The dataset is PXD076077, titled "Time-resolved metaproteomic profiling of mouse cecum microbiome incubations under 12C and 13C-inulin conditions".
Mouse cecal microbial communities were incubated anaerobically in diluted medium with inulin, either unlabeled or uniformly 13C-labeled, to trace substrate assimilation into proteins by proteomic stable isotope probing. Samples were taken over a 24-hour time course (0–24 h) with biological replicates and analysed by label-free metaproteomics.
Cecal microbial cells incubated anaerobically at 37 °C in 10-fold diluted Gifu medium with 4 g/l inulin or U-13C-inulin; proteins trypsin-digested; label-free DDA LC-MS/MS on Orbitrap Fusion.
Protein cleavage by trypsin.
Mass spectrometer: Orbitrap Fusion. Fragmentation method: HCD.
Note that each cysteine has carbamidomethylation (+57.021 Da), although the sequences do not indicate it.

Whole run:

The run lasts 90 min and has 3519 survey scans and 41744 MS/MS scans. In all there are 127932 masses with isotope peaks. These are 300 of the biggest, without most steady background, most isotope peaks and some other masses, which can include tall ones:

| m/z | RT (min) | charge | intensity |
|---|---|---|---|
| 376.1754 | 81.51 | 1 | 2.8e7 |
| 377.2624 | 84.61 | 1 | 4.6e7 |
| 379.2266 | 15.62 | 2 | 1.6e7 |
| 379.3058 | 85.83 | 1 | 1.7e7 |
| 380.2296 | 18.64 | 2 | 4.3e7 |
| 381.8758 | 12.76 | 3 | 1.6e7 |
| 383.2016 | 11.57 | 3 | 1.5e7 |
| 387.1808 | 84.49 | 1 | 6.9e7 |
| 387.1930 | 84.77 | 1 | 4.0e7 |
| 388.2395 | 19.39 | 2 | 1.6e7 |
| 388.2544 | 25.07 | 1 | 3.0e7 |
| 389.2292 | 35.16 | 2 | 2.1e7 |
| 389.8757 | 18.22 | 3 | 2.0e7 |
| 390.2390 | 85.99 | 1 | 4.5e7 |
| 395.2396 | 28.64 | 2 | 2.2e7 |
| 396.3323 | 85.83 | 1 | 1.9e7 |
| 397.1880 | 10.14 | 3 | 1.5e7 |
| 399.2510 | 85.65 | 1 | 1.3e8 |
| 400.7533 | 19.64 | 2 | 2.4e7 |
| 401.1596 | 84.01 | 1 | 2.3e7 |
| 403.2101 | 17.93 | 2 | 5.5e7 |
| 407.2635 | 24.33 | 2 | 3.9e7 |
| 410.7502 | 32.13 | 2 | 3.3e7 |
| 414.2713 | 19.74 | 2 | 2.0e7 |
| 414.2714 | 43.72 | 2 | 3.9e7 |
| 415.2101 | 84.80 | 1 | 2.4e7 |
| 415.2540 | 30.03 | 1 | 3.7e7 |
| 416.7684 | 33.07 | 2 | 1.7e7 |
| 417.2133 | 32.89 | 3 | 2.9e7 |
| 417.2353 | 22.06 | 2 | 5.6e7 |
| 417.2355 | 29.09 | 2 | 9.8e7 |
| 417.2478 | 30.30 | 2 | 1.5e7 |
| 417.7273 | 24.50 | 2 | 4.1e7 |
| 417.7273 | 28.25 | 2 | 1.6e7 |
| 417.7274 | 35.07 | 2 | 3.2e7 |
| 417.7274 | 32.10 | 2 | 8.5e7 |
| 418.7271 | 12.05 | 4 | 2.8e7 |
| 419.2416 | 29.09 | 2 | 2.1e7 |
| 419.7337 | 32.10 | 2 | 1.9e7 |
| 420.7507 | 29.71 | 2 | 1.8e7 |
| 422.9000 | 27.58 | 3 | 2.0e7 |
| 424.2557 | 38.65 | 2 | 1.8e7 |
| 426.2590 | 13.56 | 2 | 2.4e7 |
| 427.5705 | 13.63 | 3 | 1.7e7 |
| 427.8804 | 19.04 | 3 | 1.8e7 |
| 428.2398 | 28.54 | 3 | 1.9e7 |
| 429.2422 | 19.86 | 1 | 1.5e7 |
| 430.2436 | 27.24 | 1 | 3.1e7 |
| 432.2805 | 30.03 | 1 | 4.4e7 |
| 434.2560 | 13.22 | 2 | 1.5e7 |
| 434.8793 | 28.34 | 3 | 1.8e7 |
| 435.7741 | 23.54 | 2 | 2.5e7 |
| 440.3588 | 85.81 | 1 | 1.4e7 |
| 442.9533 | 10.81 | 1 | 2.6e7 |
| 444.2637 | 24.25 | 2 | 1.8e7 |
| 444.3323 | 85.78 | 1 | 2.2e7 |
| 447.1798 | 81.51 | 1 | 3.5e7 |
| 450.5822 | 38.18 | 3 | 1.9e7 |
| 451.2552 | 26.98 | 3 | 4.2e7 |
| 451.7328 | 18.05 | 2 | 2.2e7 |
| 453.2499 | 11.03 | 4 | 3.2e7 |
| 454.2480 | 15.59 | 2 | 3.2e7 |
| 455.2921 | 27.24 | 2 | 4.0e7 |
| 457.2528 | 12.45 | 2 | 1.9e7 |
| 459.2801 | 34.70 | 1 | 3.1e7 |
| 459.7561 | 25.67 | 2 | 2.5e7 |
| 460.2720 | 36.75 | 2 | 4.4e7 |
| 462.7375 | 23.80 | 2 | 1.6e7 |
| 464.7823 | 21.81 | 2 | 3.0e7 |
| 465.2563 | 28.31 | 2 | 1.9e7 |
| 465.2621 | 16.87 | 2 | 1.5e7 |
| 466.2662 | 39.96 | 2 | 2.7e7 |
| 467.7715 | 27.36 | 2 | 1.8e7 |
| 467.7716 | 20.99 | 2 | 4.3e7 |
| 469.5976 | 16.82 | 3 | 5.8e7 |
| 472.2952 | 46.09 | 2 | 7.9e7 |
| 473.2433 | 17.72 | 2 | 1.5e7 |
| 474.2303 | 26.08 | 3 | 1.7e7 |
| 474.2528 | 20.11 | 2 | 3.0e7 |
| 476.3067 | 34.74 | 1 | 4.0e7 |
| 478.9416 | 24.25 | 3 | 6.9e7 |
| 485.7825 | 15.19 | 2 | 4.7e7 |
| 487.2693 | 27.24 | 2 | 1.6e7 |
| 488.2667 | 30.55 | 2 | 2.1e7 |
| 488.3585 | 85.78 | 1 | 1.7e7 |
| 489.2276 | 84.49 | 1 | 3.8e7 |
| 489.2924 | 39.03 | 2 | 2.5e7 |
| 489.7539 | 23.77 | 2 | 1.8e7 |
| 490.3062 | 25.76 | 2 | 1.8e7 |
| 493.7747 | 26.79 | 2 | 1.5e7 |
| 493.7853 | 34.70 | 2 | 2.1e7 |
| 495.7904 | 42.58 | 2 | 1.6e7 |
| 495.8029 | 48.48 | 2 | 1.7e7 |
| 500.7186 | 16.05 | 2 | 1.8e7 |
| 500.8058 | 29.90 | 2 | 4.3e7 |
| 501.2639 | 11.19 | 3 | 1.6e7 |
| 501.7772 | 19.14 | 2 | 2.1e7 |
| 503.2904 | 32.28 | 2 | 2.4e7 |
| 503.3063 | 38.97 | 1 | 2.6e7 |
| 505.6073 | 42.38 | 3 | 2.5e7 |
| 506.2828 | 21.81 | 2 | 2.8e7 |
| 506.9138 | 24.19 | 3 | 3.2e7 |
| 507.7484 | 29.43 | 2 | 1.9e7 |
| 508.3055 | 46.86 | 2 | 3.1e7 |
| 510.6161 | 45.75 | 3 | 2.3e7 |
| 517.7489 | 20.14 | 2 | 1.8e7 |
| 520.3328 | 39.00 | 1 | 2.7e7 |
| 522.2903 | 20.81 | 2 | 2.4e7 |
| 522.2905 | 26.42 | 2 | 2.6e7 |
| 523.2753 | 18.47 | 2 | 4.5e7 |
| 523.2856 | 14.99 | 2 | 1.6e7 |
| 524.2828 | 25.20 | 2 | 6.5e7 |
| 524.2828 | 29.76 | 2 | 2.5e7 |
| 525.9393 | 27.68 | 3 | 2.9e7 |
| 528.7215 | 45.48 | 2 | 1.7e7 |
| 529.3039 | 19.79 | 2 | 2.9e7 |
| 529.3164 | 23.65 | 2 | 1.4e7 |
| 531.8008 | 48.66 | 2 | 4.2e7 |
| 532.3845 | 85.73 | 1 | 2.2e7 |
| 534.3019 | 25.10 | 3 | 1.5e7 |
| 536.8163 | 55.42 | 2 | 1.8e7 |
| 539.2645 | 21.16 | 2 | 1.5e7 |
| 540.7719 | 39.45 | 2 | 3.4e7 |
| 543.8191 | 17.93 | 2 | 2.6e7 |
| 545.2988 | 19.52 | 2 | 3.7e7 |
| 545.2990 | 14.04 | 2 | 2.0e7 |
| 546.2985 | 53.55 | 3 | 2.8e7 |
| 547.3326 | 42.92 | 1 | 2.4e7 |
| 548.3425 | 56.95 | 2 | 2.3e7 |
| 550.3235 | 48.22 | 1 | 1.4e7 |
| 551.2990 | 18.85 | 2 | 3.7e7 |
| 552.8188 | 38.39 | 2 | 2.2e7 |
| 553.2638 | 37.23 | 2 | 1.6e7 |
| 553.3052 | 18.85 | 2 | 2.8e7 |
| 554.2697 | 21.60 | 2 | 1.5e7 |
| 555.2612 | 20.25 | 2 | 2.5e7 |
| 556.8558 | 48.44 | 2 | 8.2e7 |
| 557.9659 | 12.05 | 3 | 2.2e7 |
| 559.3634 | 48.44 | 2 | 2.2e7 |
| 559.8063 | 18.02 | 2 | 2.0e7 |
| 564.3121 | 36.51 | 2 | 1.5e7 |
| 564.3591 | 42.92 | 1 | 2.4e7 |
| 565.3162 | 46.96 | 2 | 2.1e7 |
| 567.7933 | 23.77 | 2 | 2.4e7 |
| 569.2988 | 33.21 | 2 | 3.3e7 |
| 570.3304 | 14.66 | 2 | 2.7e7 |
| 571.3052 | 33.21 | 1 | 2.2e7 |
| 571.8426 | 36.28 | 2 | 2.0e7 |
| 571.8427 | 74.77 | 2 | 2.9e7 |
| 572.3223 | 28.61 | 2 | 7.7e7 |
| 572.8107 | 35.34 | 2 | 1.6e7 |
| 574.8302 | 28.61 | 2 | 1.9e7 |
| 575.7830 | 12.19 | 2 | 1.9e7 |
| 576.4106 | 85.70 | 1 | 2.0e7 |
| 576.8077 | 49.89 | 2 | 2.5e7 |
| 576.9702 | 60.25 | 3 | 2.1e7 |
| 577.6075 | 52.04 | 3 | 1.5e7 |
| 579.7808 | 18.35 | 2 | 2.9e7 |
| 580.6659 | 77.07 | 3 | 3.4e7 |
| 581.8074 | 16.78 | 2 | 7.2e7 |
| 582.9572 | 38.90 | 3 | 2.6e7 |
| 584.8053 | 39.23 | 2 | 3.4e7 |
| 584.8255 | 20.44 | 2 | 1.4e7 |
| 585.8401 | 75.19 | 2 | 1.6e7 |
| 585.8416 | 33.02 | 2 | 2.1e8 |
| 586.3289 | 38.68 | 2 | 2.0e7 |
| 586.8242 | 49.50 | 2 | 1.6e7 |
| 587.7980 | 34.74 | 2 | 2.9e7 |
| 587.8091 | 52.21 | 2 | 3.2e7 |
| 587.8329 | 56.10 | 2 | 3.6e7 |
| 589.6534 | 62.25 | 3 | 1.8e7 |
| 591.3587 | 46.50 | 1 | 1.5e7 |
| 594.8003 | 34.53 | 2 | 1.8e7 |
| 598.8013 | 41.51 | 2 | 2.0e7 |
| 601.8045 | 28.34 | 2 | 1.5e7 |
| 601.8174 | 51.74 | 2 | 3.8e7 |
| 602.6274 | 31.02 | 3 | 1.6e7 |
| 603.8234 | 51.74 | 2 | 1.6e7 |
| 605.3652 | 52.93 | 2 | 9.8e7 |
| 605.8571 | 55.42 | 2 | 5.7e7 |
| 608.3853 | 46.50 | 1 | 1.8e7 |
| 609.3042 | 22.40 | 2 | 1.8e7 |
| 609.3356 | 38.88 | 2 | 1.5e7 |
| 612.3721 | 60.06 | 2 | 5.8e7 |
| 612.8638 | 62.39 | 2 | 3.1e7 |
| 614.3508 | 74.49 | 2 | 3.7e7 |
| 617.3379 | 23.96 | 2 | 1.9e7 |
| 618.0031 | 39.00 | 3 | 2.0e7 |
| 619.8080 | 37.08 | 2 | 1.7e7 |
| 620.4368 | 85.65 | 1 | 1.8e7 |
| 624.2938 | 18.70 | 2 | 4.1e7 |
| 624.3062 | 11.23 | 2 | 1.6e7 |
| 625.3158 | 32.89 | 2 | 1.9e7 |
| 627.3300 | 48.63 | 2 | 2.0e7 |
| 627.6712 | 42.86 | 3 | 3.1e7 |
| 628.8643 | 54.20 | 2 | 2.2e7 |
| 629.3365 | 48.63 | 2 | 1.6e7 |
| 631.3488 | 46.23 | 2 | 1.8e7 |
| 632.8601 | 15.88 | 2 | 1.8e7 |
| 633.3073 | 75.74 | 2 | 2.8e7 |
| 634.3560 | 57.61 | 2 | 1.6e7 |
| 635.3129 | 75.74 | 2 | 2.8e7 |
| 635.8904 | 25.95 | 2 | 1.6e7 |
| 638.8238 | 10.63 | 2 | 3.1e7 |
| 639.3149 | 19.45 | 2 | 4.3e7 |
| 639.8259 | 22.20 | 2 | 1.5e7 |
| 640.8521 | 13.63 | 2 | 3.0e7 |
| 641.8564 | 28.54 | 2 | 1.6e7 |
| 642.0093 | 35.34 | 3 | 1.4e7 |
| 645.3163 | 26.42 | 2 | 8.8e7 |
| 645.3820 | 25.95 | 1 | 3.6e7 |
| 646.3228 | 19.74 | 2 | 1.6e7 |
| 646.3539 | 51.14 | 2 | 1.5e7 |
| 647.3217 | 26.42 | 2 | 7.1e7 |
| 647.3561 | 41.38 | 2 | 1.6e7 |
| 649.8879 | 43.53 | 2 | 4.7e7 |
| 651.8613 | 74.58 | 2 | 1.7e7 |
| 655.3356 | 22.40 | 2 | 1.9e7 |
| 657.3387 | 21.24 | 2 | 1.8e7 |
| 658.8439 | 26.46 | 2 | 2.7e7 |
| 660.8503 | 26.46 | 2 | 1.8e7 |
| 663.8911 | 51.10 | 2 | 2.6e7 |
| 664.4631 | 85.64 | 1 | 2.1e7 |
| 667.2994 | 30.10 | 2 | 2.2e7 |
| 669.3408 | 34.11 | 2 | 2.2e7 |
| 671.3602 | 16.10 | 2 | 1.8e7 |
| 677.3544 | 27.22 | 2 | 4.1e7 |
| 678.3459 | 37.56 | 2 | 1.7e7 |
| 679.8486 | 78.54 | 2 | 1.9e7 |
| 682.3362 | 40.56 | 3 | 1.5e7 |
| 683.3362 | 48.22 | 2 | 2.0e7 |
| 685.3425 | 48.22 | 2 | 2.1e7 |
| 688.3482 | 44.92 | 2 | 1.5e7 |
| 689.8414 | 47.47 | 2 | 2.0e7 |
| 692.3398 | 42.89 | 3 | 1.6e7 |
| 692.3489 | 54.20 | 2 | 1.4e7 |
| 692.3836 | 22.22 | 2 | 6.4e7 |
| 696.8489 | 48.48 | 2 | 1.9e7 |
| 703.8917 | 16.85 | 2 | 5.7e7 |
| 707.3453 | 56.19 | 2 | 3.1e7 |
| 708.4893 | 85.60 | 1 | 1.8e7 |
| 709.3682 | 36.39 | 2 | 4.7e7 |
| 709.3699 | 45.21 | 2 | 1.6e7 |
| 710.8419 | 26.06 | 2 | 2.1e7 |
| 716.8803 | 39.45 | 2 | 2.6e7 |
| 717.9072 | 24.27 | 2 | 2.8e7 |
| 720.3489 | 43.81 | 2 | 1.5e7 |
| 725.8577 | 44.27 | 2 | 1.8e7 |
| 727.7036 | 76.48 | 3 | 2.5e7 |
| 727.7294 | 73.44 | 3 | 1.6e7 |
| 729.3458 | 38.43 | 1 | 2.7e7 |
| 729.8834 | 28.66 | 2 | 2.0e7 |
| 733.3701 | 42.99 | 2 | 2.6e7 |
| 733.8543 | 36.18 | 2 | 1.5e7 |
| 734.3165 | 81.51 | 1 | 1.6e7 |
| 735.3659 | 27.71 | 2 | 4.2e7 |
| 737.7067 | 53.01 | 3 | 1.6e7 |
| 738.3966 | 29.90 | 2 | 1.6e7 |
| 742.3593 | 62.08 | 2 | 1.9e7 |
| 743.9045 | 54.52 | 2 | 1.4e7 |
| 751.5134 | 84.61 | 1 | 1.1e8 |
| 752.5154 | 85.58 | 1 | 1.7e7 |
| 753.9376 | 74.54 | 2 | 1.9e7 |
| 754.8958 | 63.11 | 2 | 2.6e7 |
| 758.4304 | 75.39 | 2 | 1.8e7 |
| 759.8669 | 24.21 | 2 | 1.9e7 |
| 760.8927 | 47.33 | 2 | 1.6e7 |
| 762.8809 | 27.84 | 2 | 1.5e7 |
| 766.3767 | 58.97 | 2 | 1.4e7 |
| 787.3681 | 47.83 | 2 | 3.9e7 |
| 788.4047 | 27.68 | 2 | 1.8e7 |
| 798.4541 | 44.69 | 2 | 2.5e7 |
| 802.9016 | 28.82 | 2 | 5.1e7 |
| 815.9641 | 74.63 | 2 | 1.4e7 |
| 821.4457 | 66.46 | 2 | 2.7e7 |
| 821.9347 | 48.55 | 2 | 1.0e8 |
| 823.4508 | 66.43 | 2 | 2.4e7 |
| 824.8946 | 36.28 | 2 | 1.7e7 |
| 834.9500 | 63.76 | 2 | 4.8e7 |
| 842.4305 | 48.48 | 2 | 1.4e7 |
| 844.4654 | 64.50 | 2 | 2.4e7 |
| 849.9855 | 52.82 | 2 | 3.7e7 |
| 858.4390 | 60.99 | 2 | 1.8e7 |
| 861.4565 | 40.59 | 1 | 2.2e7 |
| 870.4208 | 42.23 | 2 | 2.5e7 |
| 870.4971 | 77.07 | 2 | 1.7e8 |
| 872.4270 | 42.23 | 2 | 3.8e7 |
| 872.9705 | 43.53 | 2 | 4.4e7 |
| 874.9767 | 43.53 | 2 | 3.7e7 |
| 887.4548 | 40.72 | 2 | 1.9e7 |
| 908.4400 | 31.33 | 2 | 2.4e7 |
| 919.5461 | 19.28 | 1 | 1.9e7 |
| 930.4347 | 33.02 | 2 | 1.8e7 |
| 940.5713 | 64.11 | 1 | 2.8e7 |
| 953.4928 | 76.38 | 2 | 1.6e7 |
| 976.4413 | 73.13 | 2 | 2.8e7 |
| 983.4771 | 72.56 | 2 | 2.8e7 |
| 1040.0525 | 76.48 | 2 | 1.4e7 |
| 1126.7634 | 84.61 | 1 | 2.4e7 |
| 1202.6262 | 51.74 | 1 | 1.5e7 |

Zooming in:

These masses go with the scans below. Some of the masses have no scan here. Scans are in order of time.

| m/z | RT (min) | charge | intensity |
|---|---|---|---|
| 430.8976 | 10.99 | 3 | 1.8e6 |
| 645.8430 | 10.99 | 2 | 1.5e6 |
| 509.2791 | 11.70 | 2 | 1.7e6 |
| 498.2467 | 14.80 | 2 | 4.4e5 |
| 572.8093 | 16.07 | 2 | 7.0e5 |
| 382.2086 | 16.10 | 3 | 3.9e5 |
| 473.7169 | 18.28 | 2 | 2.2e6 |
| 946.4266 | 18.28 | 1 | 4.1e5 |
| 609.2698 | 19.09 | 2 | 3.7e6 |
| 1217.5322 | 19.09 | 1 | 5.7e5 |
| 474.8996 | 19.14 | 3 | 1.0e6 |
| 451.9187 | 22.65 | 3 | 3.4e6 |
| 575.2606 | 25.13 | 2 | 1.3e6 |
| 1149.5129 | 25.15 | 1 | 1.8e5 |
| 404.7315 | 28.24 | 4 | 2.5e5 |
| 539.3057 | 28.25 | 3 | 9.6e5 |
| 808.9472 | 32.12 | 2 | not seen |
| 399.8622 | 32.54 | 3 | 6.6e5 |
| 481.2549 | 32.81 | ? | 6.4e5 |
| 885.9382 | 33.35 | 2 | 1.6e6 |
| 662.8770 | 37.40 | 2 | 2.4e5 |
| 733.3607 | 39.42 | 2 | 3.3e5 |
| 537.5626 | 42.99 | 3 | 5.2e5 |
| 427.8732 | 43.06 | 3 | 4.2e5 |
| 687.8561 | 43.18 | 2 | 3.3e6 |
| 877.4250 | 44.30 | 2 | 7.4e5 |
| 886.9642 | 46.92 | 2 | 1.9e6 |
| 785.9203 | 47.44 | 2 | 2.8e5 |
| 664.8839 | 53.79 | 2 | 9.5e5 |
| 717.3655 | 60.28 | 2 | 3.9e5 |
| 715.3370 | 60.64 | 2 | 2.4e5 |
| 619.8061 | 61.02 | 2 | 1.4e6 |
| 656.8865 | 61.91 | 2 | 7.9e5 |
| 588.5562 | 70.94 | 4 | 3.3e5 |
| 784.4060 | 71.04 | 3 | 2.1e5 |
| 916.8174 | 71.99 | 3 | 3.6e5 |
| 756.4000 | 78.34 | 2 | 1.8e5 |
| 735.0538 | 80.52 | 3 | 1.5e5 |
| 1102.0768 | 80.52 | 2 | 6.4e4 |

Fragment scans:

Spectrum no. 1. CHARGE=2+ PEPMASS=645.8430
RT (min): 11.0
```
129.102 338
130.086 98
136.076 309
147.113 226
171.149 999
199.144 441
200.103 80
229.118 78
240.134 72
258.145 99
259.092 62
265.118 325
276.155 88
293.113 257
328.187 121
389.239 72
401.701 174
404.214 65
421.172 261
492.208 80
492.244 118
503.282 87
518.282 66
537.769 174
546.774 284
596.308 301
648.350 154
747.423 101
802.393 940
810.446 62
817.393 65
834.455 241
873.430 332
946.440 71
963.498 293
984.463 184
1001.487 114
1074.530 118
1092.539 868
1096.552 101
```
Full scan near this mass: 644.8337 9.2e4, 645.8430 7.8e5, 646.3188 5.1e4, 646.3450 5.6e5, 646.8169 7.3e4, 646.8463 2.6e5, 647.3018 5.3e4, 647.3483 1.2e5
Assigned peaks: 129.10 is y1-18, 130.09 is y1-17, 147.11 is y1, 171.15 is a2, 199.14 is b2, 229.12 is internal VE, 258.15 is y2-18, 259.09 is internal EE, 276.16 is y2, 328.19 is b3, 389.24 is y3, 518.28 is y4, 537.77 is y9-18(2+), 546.77 is y9(2+), 596.31 is y10(2+), 747.42 is y6, 834.46 is y7, 963.50 is y8, 1074.53 is y9-18, 1092.54 is y9
Proposed peptide: VVEESTKELEK
Match confidence: 99%

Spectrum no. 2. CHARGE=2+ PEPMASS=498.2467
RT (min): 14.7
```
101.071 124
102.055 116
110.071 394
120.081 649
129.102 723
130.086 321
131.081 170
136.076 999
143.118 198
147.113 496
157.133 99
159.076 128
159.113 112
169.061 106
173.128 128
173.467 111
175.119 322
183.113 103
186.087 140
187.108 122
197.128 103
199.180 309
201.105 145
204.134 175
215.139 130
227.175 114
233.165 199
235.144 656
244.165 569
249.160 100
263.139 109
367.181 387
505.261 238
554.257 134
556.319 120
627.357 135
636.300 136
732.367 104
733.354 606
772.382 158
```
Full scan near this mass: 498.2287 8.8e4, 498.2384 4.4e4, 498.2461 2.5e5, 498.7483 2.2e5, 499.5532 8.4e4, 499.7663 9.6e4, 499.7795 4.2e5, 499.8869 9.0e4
Assigned peaks: 102.06 is immonium E, 129.10 is y1-18, 130.09 is y1-17, 136.08 is immonium Y, 147.11 is y1, 187.11 is y2-17, 204.13 is y2, 235.14 is a2, 263.14 is b2, 367.18 is y7(2+), 505.26 is y5, 636.30 is y6, 733.35 is y7
Proposed peptide: VYPMTAEGK
Match confidence: 90%

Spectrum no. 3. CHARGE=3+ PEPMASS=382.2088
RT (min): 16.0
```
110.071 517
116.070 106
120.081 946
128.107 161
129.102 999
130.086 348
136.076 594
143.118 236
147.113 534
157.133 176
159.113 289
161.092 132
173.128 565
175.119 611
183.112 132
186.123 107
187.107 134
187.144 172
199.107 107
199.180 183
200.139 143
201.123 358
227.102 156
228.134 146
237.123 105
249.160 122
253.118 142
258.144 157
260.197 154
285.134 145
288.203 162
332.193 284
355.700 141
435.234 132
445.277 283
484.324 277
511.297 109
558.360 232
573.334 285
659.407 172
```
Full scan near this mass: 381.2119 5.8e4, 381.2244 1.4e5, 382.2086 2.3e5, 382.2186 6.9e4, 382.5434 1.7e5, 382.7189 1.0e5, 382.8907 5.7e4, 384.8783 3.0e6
Assigned peaks: 110.07 is immonium H, 120.08 is immonium F, 129.10 is y1-18, 130.09 is y1-17, 147.11 is y1, 161.09 is a2, 258.14 is y2-17, 355.70 is y6(2+), 573.33 is y5
Proposed peptide: TSVFHALNQK
Match confidence: 90%

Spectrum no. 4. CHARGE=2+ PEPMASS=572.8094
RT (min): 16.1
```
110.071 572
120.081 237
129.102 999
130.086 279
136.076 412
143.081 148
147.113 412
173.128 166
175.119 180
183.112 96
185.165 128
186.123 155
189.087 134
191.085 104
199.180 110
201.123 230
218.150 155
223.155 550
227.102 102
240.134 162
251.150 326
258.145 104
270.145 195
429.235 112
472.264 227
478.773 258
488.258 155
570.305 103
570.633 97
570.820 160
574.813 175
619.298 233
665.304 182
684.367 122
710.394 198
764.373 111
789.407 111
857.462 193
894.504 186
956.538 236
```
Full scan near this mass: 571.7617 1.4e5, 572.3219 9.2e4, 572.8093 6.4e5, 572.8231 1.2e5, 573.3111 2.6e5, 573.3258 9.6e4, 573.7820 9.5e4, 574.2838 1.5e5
Assigned peaks: 110.07 is immonium H, 120.08 is immonium F, 129.10 is y1-18, 130.09 is y1-17, 147.11 is y1, 189.09 is b2, 258.15 is y2-17, 270.15 is b3-18, 429.24 is y7(2+), 478.77 is y8(2+), 710.39 is y6, 857.46 is y7, 956.54 is y8
Proposed peptide: TSVFHALNQK
Match confidence: 90%

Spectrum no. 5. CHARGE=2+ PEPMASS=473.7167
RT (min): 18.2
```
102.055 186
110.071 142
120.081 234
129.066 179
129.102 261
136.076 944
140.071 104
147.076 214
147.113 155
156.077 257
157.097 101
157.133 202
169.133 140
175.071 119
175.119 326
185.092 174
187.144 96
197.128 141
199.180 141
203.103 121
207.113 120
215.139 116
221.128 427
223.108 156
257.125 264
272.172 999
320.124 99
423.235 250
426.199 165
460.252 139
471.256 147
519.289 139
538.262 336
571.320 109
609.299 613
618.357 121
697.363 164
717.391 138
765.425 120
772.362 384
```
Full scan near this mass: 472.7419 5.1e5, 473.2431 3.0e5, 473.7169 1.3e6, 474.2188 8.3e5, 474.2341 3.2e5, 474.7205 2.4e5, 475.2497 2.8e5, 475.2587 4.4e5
Assigned peaks: 120.08 is immonium F, 136.08 is immonium Y, 147.08 is a2, 175.07 is b2, 175.12 is y1, 320.12 is b3-18, 423.24 is y3, 538.26 is y4, 609.30 is y5, 772.36 is y6
Proposed peptide: SSYADTFR
Match confidence: 99%

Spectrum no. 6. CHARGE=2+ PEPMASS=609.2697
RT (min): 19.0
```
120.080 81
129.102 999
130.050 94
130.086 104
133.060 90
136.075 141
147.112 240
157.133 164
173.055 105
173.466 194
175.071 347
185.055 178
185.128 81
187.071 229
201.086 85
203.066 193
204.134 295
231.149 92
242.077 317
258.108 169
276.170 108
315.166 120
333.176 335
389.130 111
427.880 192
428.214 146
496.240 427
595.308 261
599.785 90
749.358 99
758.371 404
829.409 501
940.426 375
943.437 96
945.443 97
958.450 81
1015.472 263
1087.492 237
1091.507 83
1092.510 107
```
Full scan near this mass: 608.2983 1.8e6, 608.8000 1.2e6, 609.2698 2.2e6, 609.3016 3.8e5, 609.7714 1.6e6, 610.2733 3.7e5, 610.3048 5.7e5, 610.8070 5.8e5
Assigned peaks: 129.10 is y1-18, 130.09 is y1-17, 136.08 is immonium Y, 147.11 is y1, 175.07 is a2, 185.06 is b2-18, 187.07 is internal GE, 201.09 is internal EA, 203.07 is b2, 204.13 is y2, 242.08 is b3-18, 258.11 is internal GEA, 315.17 is y3-18, 333.18 is y3, 389.13 is b4, 496.24 is y4, 595.31 is y5, 758.37 is y6, 829.41 is y7, 958.45 is y8, 1015.47 is y9
Proposed peptide: DSGEAYVYEGK
Match confidence: 99%

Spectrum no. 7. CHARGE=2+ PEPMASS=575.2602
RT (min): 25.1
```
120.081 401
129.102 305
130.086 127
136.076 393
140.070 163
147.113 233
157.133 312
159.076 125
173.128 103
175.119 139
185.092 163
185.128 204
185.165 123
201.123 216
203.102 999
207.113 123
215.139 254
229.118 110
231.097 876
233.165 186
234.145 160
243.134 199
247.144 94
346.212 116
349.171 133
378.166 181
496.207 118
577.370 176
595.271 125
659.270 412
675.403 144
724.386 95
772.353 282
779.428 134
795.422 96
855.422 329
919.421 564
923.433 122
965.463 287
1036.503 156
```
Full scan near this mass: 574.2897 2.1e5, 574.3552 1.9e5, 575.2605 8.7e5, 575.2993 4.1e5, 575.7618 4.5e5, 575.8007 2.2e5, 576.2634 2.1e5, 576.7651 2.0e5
Assigned peaks: 120.08 is immonium F, 129.10 is y1-18, 130.09 is y1-17, 136.08 is immonium Y, 147.11 is y1, 203.10 is a2, 231.10 is b2, 234.15 is y2, 349.17 is y3, 378.17 is b3, 496.21 is y4, 595.27 is y5-64, 659.27 is y5, 772.35 is y6, 855.42 is y7-64, 919.42 is y7
Proposed peptide: TEFLYM[Oxidation]DSK
Match confidence: 99%

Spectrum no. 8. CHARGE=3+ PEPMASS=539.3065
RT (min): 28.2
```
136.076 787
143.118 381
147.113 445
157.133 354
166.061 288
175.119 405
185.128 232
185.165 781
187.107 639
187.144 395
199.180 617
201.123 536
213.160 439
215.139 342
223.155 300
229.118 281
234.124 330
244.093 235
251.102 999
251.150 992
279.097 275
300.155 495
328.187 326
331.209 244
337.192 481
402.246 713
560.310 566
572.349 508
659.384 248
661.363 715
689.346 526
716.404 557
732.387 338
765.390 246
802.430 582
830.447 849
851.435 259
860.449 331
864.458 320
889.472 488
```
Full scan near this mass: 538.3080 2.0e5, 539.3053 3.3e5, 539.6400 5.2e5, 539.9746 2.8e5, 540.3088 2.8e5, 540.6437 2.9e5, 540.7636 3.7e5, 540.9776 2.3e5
Assigned peaks: 175.12 is y1, 223.16 is a2, 251.15 is b2, 328.19 is b6-18(2+), 331.21 is y3, 337.19 is b6(2+), 402.25 is y4, 572.35 is y6, 659.38 is y7, 716.40 is y8, 830.45 is y9
Proposed peptide: LHLAHTLNGSGLAVGR
Match confidence: 99%

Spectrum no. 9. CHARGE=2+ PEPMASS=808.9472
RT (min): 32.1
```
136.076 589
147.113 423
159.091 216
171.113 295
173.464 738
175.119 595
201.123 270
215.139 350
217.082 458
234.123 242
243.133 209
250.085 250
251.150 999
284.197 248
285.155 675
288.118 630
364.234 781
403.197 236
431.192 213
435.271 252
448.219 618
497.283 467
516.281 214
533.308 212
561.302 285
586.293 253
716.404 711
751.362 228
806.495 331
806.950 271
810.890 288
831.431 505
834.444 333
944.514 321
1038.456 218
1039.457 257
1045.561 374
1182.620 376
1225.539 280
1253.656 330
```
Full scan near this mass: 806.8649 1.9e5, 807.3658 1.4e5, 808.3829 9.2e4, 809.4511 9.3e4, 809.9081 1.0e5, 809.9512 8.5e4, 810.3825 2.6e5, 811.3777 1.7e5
Compared with scan 8, this peptide measures about 0.98 Da heavier. Shared peaks include scan 8's b2, y1 and y8. Moved by the same mass: scan 8's y9 to 831.43.
Assigned peaks: 175.12 is y1, 251.15 is b2, 284.20 is internal LAV, 364.23 is b3, 435.27 is b4, 716.40 is y8, 831.43 is y9, 944.51 is y10, 1182.62 is y12, 1253.66 is y13
Proposed peptide: LHLAHTLN[Deamidated]GSGLAVGR
Match confidence: 99%

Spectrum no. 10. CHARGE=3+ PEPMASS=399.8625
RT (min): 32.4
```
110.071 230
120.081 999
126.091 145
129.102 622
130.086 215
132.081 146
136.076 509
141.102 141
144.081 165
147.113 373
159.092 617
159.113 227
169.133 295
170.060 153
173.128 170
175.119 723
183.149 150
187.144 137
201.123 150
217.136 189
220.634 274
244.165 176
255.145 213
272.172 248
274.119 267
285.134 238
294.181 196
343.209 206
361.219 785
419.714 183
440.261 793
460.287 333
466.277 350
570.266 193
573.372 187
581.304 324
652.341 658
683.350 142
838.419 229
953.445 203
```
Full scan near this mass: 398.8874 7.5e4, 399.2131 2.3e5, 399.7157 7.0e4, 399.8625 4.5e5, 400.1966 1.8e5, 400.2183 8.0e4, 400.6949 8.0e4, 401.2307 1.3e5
Assigned peaks: 136.08 is immonium Y, 159.09 is immonium W, 175.12 is y1, 217.14 is a2, 419.71 is y6(2+), 466.28 is y3, 581.30 is y4, 652.34 is y5, 838.42 is y6, 953.45 is y7
Proposed peptide: IMDWADKYR
Match confidence: 85%
Lower-ranked matches: VMEWADKYR (prob. 15%)
More than one sequence is compatible with the scan.

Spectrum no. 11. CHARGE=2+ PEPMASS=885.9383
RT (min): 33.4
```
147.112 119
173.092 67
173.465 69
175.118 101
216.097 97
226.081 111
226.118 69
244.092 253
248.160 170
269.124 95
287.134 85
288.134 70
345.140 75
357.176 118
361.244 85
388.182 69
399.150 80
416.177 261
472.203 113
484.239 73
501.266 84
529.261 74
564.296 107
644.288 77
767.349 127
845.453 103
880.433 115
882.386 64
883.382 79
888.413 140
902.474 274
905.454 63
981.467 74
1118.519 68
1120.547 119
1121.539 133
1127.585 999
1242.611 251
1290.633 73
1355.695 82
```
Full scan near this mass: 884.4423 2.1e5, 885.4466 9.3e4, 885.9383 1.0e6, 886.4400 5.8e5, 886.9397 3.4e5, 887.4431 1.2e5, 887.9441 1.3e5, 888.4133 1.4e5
Assigned peaks: 147.11 is y1, 173.09 is b2, 216.10 is internal TN, 226.08 is internal NE-18, 226.12 is internal PQ, 244.09 is internal NE, 248.16 is y2, 269.12 is b3-18, 287.13 is b3, 345.14 is internal TNE, 357.18 is internal NEL, 361.24 is y3, 388.18 is a4, 399.15 is b4-17, 416.18 is b4, 472.20 is internal NELD, 501.27 is a5, 529.26 is b5, 564.30 is y10(2+), 644.29 is b6, 845.45 is y7, 902.47 is y8, 1127.59 is y10, 1242.61 is y11, 1355.70 is y12
Proposed peptide: ATNELDPQGPCQVITK
Match confidence: 99%

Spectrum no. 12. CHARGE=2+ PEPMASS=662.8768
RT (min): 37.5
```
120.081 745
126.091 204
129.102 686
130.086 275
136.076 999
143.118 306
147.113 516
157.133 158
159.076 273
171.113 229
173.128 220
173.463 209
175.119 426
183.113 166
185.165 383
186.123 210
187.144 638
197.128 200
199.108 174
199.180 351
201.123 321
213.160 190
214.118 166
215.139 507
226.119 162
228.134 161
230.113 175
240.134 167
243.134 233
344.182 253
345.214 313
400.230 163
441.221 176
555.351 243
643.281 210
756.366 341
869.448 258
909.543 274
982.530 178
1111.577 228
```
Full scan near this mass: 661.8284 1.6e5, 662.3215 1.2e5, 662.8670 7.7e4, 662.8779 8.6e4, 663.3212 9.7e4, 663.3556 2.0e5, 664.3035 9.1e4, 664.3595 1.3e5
Assigned peaks: 129.10 is y1-18, 130.09 is y1-17, 147.11 is y1, 159.08 is b2, 230.11 is b3, 345.21 is y3, 555.35 is y5, 909.54 is y9
Proposed peptide: TGASVSGPIPLPTK
Match confidence: 90%

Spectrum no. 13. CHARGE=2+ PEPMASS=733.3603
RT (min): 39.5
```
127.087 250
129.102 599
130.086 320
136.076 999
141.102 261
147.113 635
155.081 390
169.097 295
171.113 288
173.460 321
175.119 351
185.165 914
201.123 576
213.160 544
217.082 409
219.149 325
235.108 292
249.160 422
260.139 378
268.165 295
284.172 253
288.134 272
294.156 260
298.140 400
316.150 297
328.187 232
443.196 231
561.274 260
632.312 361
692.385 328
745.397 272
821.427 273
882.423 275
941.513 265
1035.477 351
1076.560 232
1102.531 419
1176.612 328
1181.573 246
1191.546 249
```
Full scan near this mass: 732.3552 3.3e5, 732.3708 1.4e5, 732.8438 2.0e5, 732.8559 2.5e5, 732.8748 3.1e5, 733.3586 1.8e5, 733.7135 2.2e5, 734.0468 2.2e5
Assigned peaks: 175.12 is y1, 443.20 is b4-18, 561.27 is y6, 632.31 is y7, 745.40 is y8, 941.51 is y10-64, 1076.56 is y11
Proposed peptide: EM[Oxidation]IAM[Oxidation]LLAGGQGSR
Match confidence: 90%

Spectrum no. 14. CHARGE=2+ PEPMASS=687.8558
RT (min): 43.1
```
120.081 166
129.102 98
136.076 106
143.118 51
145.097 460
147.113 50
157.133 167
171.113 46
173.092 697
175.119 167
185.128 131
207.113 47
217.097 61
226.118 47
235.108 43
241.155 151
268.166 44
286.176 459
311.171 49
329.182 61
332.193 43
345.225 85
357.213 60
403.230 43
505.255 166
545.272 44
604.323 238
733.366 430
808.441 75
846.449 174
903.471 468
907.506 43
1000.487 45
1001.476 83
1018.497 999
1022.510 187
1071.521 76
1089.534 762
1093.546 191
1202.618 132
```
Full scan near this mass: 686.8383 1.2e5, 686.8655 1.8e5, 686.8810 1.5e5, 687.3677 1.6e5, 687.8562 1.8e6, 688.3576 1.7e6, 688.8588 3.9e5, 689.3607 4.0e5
Assigned peaks: 143.12 is internal GI-28, 145.10 is a2, 157.13 is internal AL-28, 171.11 is internal GI, 173.09 is b2, 175.12 is y1, 185.13 is internal AL, 268.17 is b3-18, 286.18 is b3, 345.23 is y3, 357.21 is b4, 505.26 is y4, 545.27 is y10(2+), 604.32 is y5, 733.37 is y6, 846.45 is y7, 903.47 is y8, 1000.49 is y9-18, 1001.48 is y9-17, 1018.50 is y9, 1071.52 is y10-18, 1089.53 is y10, 1202.62 is y11
Proposed peptide: TALAN[Deamidated]GIEVCGIR
Match confidence: 99%

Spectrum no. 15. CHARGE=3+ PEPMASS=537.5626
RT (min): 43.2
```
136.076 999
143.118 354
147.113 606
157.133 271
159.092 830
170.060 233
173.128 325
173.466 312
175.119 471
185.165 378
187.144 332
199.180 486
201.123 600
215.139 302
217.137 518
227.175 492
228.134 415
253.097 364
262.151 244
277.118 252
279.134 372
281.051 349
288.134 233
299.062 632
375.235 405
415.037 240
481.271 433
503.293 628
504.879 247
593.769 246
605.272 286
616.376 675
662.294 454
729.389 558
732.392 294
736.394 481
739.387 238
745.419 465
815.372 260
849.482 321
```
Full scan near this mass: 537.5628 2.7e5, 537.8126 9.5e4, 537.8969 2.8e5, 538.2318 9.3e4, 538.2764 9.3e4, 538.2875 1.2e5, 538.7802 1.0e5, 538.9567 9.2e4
Assigned peaks: 136.08 is immonium Y, 147.11 is y1, 159.09 is immonium W, 593.77 is y9(2+), 815.37 is y6
Proposed peptide: NM[Oxidation]YAYHFDGYWK
Match confidence: 90%

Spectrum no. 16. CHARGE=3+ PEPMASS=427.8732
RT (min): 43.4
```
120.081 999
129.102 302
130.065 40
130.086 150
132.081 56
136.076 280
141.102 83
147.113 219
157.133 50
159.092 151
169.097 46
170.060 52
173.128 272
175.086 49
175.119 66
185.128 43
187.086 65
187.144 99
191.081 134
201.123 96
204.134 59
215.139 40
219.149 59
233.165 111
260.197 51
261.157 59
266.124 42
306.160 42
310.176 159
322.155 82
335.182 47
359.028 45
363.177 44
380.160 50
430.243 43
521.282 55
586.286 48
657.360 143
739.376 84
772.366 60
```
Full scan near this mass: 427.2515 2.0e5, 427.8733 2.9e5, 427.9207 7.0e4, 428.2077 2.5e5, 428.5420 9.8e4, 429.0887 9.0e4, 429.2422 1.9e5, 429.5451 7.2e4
Assigned peaks: 120.08 is immonium F, 129.10 is y1-18, 130.09 is y1-17, 136.08 is immonium Y, 141.10 is internal PA-28, 147.11 is y1, 159.09 is immonium W, 169.10 is internal PA, 266.12 is internal AGH, 310.18 is y2, 363.18 is internal PAGH, 586.29 is y4, 772.37 is y5
Proposed peptide: FPAGHWFEYK
Match confidence: 90%

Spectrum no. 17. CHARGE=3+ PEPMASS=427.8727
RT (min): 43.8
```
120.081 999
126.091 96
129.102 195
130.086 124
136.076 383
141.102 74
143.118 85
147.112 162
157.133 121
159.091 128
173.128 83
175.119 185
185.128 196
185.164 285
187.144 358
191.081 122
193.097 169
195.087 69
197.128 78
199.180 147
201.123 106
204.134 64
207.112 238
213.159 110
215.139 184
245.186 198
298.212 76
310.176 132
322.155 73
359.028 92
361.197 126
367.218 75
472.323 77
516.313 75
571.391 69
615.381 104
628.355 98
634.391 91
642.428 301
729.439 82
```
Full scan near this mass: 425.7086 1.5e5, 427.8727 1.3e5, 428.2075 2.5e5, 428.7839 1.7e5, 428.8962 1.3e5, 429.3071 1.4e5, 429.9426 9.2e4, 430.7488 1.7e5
Assigned peaks: 120.08 is immonium F, 129.10 is y1-18, 130.09 is y1-17, 136.08 is immonium Y, 147.11 is y1, 159.09 is immonium W, 310.18 is y2
Proposed peptide: FPAGHWFEYK
Match confidence: 60%

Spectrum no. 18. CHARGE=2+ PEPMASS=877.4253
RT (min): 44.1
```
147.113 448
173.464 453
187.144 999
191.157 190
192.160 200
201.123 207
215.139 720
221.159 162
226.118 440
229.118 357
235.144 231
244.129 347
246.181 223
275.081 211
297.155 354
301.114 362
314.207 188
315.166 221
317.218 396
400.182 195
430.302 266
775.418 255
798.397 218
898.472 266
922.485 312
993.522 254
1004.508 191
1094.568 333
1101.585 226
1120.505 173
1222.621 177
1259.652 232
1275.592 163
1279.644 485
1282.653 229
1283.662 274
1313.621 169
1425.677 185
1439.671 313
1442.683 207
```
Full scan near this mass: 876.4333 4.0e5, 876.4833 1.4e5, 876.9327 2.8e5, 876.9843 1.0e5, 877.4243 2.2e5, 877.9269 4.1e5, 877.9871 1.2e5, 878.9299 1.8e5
Assigned peaks: 147.11 is y1, 201.12 is internal DI-28, 226.12 is b3-18, 229.12 is internal DI, 244.13 is b3, 246.18 is y2, 275.08 is internal CGG, 297.16 is b4-18, 315.17 is b4, 317.22 is y3, 430.30 is y4, 775.42 is y7, 922.49 is y8, 993.52 is y9, 1094.57 is y10, 1222.62 is y12, 1279.64 is y13, 1439.67 is y14
Proposed peptide: VGSACGGATAFTEDIAVK
Match confidence: 99%

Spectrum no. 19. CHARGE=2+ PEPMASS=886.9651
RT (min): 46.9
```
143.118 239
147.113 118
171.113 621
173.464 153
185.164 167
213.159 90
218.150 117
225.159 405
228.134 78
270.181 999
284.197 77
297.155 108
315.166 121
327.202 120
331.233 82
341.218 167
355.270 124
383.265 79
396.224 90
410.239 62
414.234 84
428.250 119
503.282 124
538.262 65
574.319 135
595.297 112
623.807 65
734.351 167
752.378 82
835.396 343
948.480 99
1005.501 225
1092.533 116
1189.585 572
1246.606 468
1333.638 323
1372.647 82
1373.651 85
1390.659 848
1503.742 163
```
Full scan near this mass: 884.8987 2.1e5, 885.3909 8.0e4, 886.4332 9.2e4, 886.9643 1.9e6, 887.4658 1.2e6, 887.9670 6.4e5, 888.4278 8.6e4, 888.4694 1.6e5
Assigned peaks: 143.12 is a2, 147.11 is y1, 171.11 is b2, 185.16 is internal VI-28, 213.16 is internal VI, 218.15 is y2, 270.18 is b3, 284.20 is internal AVI, 315.17 is internal IGSG, 331.23 is y3, 341.22 is internal AVIG, 355.27 is a4, 383.27 is b4, 428.25 is y4-18, 503.28 is y5, 538.26 is y11-17(2+), 574.32 is y6, 595.30 is y12(2+), 623.81 is y13(2+), 734.35 is y7, 752.38 is y16(2+), 835.40 is y8, 948.48 is y9, 1005.50 is y10, 1092.53 is y11, 1189.59 is y12, 1246.61 is y13, 1333.64 is y14, 1372.65 is y15-18, 1373.65 is y15-18 M+1, 1390.66 is y15, 1503.74 is y16
Proposed peptide: VAVIGSGPSGLTCAGDLAK
Match confidence: 99%

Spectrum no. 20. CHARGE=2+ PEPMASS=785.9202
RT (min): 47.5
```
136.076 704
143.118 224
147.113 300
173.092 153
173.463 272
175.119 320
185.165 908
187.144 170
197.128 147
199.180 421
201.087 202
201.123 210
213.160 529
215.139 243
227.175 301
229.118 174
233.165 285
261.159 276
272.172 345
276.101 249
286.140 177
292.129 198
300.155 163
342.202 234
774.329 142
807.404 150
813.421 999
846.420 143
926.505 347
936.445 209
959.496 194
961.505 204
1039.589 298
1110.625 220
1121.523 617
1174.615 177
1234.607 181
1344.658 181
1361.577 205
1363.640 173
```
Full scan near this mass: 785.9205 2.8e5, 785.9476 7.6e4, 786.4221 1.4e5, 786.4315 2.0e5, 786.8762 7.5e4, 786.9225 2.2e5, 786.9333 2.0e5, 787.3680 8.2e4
Assigned peaks: 147.11 is y1, 199.18 is a2, 227.18 is b2, 846.42 is y7, 959.50 is y8, 1344.66 is y12
Proposed peptide: ILADAQLDDVELQK
Match confidence: 90%
Likely also present: VSQFALLPQGQVER (2+, m/z 786.43): 175.12 is y1, 813.42 is y7, 926.51 is y8, 1039.59 is y9, 1110.63 is y10

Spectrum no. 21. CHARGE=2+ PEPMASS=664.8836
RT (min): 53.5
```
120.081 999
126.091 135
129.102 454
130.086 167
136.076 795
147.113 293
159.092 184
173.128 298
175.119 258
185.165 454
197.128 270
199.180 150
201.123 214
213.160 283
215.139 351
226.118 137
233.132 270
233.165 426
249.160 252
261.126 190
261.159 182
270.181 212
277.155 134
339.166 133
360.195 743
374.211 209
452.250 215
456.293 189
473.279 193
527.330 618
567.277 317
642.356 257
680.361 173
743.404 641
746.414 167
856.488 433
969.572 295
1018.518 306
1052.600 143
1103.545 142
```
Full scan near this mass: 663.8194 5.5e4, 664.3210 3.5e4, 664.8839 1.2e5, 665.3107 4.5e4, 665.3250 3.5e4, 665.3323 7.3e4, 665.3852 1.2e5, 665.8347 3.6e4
Assigned peaks: 175.12 is y1, 185.17 is a2, 213.16 is b2, 360.20 is b3, 374.21 is internal M[Oxidation]LL, 456.29 is y4, 473.28 is b4, 527.33 is y5, 642.36 is y6, 743.40 is y7, 856.49 is y8, 969.57 is y9
Proposed peptide: LVM[Oxidation]LLTDAPAIR
Match confidence: 99%

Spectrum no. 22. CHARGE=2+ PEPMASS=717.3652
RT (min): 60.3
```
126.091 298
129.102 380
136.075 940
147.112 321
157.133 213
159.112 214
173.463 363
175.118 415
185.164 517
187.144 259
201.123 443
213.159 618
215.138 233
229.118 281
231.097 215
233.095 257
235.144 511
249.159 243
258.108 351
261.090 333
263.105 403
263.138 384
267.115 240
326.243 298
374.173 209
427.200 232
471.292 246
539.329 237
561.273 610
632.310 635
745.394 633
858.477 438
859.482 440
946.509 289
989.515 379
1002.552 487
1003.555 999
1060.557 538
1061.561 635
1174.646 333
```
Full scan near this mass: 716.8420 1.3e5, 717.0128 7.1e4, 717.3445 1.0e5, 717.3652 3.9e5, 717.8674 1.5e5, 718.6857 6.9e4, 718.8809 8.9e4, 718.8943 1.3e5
Against scan 13, the neutral mass is about 31.99 Da lighter. The peaks in common include that scan's y1, y6, y7 and y8.
Assigned peaks: 175.12 is y1, 233.10 is a2, 261.09 is b2, 374.17 is b3, 427.20 is b4-18, 561.27 is y6, 632.31 is y7, 745.39 is y8, 858.48 is y9, 859.48 is y9 M+1, 989.52 is y10, 1060.56 is y11, 1061.56 is y11 M+1
Proposed peptide: EMIAMLLAGGQGSR
Match confidence: 99%

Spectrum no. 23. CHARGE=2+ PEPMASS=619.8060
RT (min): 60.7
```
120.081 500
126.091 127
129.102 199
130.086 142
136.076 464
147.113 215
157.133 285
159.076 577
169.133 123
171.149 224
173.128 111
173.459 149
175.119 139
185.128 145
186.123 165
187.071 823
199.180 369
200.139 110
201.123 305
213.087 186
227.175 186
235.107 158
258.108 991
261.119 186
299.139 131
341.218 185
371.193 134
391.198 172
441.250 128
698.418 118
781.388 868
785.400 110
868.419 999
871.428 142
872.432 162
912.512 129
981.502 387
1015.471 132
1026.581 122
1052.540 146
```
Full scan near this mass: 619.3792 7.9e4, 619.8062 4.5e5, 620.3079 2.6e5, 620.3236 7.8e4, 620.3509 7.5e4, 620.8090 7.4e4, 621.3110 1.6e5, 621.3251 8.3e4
Assigned peaks: 120.08 is immonium F, 129.10 is y1-18, 130.09 is y1-17, 147.11 is y1, 157.13 is internal AL-28, 159.08 is a2, 173.13 is internal LS-28, 185.13 is internal AL, 187.07 is b2, 201.12 is internal LS, 258.11 is b3, 371.19 is b4, 391.20 is y6(2+), 441.25 is y3, 781.39 is y6, 868.42 is y7, 981.50 is y8, 1052.54 is y9
Proposed peptide: DAALSPQDFFK
Match confidence: 99%

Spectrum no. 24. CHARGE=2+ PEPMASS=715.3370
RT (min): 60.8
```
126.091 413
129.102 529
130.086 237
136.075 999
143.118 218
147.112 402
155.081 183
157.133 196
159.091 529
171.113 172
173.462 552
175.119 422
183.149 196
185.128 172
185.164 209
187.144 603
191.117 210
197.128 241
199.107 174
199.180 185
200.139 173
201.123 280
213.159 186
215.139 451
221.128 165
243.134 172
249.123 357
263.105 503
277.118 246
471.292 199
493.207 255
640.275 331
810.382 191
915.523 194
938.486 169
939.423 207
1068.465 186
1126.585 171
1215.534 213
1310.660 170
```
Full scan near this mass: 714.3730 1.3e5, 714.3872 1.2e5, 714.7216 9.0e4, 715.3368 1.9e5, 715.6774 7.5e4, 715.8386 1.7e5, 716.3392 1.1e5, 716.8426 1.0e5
Assigned peaks: 129.10 is y1-18, 130.09 is y1-17, 147.11 is y1, 187.14 is a2, 197.13 is b2-18, 215.14 is b2, 493.21 is y4, 640.28 is y5, 810.38 is y7, 939.42 is y8, 1068.47 is y9, 1215.53 is y10
Proposed peptide: ITFEEAVFGCEK
Match confidence: 99%

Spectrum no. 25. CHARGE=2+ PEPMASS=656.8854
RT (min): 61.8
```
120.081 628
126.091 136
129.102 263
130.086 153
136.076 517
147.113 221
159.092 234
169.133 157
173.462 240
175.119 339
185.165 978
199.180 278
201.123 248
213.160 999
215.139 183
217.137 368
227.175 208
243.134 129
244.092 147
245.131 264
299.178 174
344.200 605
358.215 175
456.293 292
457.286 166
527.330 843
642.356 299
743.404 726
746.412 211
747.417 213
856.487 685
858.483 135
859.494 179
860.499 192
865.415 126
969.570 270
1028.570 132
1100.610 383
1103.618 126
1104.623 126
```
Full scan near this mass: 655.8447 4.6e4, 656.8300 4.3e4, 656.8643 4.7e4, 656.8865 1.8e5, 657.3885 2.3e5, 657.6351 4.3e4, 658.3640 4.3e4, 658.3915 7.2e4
Against scan 21, this peptide measures about 16.00 Da lighter. The peaks in common include that scan's b2, y1, y4, y5, y6, y7, y8 and y9. Shifted by that mass: that scan's b3 to 344.20, b4 to 457.29.
Assigned peaks: 175.12 is y1, 185.17 is a2, 199.18 is internal LL-28, 213.16 is b2, 215.14 is internal LT, 217.14 is internal ML-28, 227.18 is internal LL, 245.13 is internal ML, 344.20 is b3, 358.22 is internal MLL, 456.29 is y4, 457.29 is b4, 527.33 is y5, 642.36 is y6, 743.40 is y7, 856.49 is y8, 969.57 is y9, 1100.61 is y10
Proposed peptide: LVMLLTDAPAIR
Match confidence: 99%

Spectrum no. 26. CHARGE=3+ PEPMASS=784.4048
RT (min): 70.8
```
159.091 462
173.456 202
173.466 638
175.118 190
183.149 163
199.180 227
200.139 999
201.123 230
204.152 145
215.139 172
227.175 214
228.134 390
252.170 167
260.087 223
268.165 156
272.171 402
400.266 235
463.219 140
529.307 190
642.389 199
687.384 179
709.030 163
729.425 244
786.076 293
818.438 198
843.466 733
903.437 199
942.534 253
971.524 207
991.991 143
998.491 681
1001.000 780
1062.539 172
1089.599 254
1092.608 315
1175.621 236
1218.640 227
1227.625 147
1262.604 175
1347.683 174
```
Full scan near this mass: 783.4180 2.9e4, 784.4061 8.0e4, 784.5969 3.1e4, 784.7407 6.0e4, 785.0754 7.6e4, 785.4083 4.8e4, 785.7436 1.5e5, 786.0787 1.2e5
Assigned peaks: 159.09 is immonium W, 175.12 is y1, 200.14 is a2, 201.12 is internal SL, 228.13 is b2, 272.17 is y2, 400.27 is y3, 463.22 is internal PTYT, 529.31 is y4, 642.39 is y5, 729.43 is y6, 818.44 is b7, 843.47 is y7, 903.44 is b15-17(2+), 942.53 is y8, 998.49 is y16(2+), 1062.54 is y17(2+), 1089.60 is y9, 1218.64 is y10, 1262.60 is b10, 1347.68 is y11
Proposed peptide: NLKPTYTWEEFVNSLEKPR
Match confidence: 99%

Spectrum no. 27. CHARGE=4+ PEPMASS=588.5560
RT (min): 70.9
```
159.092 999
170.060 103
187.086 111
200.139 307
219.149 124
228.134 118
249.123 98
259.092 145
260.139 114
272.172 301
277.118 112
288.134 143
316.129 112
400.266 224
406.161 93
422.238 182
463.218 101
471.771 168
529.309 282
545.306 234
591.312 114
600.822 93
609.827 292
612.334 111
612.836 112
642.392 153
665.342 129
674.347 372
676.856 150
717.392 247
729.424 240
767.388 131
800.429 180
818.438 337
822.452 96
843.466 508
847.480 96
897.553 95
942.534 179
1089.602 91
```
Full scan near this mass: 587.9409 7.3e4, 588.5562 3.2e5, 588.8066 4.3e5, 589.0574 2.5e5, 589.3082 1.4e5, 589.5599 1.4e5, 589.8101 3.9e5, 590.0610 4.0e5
Same neutral mass as scan 26, at another charge and at about the same time. Recurring here: that scan's y2, y3, y4, y5, y6, y7, y8 and y9.
Assigned peaks: 159.09 is immonium W, 200.14 is a2, 228.13 is b2, 249.12 is internal EF-28, 259.09 is internal EE, 260.14 is internal TW-28, 272.17 is y2, 277.12 is internal EF, 288.13 is internal TW, 316.13 is internal WE, 400.27 is y3, 406.16 is internal EEF, 422.24 is y7(2+), 463.22 is internal PTYT, 471.77 is y8(2+), 529.31 is y4, 545.31 is y9(2+), 600.82 is y10-18(2+), 609.83 is y10(2+), 642.39 is y5, 665.34 is y11-18(2+), 674.35 is y11(2+), 717.39 is b6, 729.42 is y6, 767.39 is y12(2+), 800.43 is b7-18, 818.44 is b7, 843.47 is y7, 942.53 is y8, 1089.60 is y9
Proposed peptide: NLKPTYTWEEFVNSLEKPR
Match confidence: 99%

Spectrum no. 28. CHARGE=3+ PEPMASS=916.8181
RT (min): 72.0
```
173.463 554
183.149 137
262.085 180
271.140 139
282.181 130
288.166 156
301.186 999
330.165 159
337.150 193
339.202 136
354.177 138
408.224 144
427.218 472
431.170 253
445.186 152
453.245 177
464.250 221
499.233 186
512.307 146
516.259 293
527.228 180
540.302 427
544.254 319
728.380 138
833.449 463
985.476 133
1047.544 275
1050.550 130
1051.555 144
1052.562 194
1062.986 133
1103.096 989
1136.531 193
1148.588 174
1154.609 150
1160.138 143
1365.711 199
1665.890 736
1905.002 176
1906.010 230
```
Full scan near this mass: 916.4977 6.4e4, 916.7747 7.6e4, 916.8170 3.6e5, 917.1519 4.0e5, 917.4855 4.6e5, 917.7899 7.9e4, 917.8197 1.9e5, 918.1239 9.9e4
Assigned peaks: 271.14 is b3, 301.19 is y3, 330.17 is internal LSE, 427.22 is internal PLSE, 431.17 is b4, 445.19 is internal GNCL, 464.25 is y4, 516.26 is a5, 527.23 is b5-17, 540.30 is internal PLSEI, 544.25 is b5, 833.45 is y15(2+), 1103.10 is y20(2+), 1665.89 is y15
Proposed peptide: VGNCLPLSEIPVGTQVHNIE[Methyl]LYPGK
Match confidence: 25%

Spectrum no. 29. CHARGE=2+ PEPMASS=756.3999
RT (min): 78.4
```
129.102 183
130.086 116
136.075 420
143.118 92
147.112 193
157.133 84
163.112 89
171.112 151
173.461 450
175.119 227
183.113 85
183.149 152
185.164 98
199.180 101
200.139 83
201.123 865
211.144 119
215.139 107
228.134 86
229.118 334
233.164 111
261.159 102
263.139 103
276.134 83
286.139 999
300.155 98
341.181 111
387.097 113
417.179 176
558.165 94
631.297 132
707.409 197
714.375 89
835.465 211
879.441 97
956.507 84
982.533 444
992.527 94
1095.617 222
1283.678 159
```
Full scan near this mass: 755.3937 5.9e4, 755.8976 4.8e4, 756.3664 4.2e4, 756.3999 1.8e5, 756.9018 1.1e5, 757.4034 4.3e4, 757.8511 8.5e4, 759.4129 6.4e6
Assigned peaks: 129.10 is y1-18, 130.09 is y1-17, 143.12 is internal IG-28, 147.11 is y1, 171.11 is internal IG, 200.14 is internal NL-28, 201.12 is a2, 228.13 is internal NL, 229.12 is b2, 233.16 is internal IF-28, 261.16 is internal IF, 276.13 is internal FQ, 286.14 is b3, 417.18 is b4, 707.41 is y6, 835.47 is y7, 982.53 is y8, 1095.62 is y9, 1283.68 is y11
Proposed peptide: DIGMIFQSFNLVK
Match confidence: 99%

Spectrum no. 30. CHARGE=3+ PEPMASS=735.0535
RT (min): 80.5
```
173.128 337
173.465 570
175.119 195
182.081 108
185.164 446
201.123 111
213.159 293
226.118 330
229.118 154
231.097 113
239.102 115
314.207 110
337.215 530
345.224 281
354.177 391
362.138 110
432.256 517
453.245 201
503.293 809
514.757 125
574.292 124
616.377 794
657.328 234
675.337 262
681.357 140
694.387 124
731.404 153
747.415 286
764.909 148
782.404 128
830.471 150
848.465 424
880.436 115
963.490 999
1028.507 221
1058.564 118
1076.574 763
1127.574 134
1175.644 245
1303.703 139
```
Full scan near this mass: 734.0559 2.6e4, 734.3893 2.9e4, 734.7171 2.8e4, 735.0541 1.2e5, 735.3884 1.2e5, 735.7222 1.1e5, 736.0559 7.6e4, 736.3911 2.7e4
Assigned peaks: 175.12 is y1, 185.16 is a2, 201.12 is internal ID-28, 213.16 is b2, 226.12 is internal PQ, 229.12 is internal ID, 231.10 is internal TE, 314.21 is b3, 345.22 is y3, 354.18 is internal PQQ, 362.14 is internal TEM, 432.26 is y4, 453.25 is internal PQQV, 503.29 is y5, 574.29 is b5, 616.38 is y6, 657.33 is b6-18, 675.34 is b6, 681.36 is internal PQQVID, 747.42 is y7, 764.91 is y14(2+), 848.47 is y8, 963.49 is y9, 1028.51 is b9, 1058.56 is y10-18, 1076.57 is y10, 1127.57 is b10, 1175.64 is y11, 1303.70 is y12
Proposed peptide: VLTEMTPQQVIDTMLASGLR
Match confidence: 99%

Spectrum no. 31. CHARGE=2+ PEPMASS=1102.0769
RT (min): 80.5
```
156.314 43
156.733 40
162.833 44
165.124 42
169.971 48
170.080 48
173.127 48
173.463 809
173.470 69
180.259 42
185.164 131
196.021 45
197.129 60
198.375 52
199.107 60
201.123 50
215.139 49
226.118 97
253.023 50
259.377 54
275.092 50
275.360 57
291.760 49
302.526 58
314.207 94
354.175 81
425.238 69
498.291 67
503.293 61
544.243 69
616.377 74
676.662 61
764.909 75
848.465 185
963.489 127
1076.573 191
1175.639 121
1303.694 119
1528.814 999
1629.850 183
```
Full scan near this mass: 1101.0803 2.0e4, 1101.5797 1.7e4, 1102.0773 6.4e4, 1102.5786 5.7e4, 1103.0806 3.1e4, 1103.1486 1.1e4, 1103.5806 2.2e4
The same neutral mass as scan 30, at another charge and at about the same time. Shared peaks include that scan's y5, y6, y8, y9, y10, y11, y12 and y14(2+).
Assigned peaks: 185.16 is a2, 197.13 is internal LT-18, 199.11 is internal TP, 215.14 is internal LT, 226.12 is internal PQ, 314.21 is b3, 354.18 is internal PQQ, 425.24 is b4-18, 503.29 is y5, 616.38 is y6, 764.91 is y14(2+), 848.47 is y8, 963.49 is y9, 1076.57 is y10, 1175.64 is y11, 1303.69 is y12, 1528.81 is y14, 1629.85 is y15
Proposed peptide: VLTEMTPQQVIDTMLASGLR
Match confidence: 99%

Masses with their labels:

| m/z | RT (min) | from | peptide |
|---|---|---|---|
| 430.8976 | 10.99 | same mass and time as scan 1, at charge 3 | VVEESTKELEK |
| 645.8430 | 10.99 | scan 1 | VVEESTKELEK |
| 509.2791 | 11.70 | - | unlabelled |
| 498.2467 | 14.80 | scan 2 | VYPMTAEGK |
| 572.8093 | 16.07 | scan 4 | TSVFHALNQK |
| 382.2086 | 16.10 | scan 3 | TSVFHALNQK |
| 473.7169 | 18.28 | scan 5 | SSYADTFR |
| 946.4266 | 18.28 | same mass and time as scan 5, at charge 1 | SSYADTFR |
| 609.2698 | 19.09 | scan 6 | DSGEAYVYEGK |
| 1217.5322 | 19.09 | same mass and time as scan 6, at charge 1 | DSGEAYVYEGK |
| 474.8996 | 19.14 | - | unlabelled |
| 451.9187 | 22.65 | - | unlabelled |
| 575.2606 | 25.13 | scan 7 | TEFLYM[Oxidation]DSK |
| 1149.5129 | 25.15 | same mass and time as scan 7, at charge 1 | TEFLYM[Oxidation]DSK |
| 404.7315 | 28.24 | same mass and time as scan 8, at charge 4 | LHLAHTLNGSGLAVGR |
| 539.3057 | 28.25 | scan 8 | LHLAHTLNGSGLAVGR |
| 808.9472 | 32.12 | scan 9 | LHLAHTLN[Deamidated]GSGLAVGR |
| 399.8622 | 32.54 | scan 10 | IMDWADKYR |
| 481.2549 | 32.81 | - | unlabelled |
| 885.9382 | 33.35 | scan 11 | ATNELDPQGPCQVITK |
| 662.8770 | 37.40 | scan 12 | TGASVSGPIPLPTK |
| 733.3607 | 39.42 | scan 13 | EM[Oxidation]IAM[Oxidation]LLAGGQGSR |
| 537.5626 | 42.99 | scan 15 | NM[Oxidation]YAYHFDGYWK |
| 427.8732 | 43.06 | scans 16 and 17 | FPAGHWFEYK |
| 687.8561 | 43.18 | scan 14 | TALAN[Deamidated]GIEVCGIR |
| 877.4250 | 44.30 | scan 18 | VGSACGGATAFTEDIAVK |
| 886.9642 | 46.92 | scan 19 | VAVIGSGPSGLTCAGDLAK |
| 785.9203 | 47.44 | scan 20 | ILADAQLDDVELQK |
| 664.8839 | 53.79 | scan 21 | LVM[Oxidation]LLTDAPAIR |
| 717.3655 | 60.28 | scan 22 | EMIAMLLAGGQGSR |
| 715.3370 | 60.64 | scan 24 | ITFEEAVFGCEK |
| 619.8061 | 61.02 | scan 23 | DAALSPQDFFK |
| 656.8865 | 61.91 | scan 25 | LVMLLTDAPAIR |
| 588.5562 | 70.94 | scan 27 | NLKPTYTWEEFVNSLEKPR |
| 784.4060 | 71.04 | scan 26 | NLKPTYTWEEFVNSLEKPR |
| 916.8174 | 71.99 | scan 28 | VGNCLPLSEIPVGTQVHNIE[Methyl]LYPGK (only a guess) |
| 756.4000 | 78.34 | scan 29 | DIGMIFQSFNLVK |
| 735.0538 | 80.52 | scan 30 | VLTEMTPQQVIDTMLASGLR |
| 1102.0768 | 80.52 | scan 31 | VLTEMTPQQVIDTMLASGLR |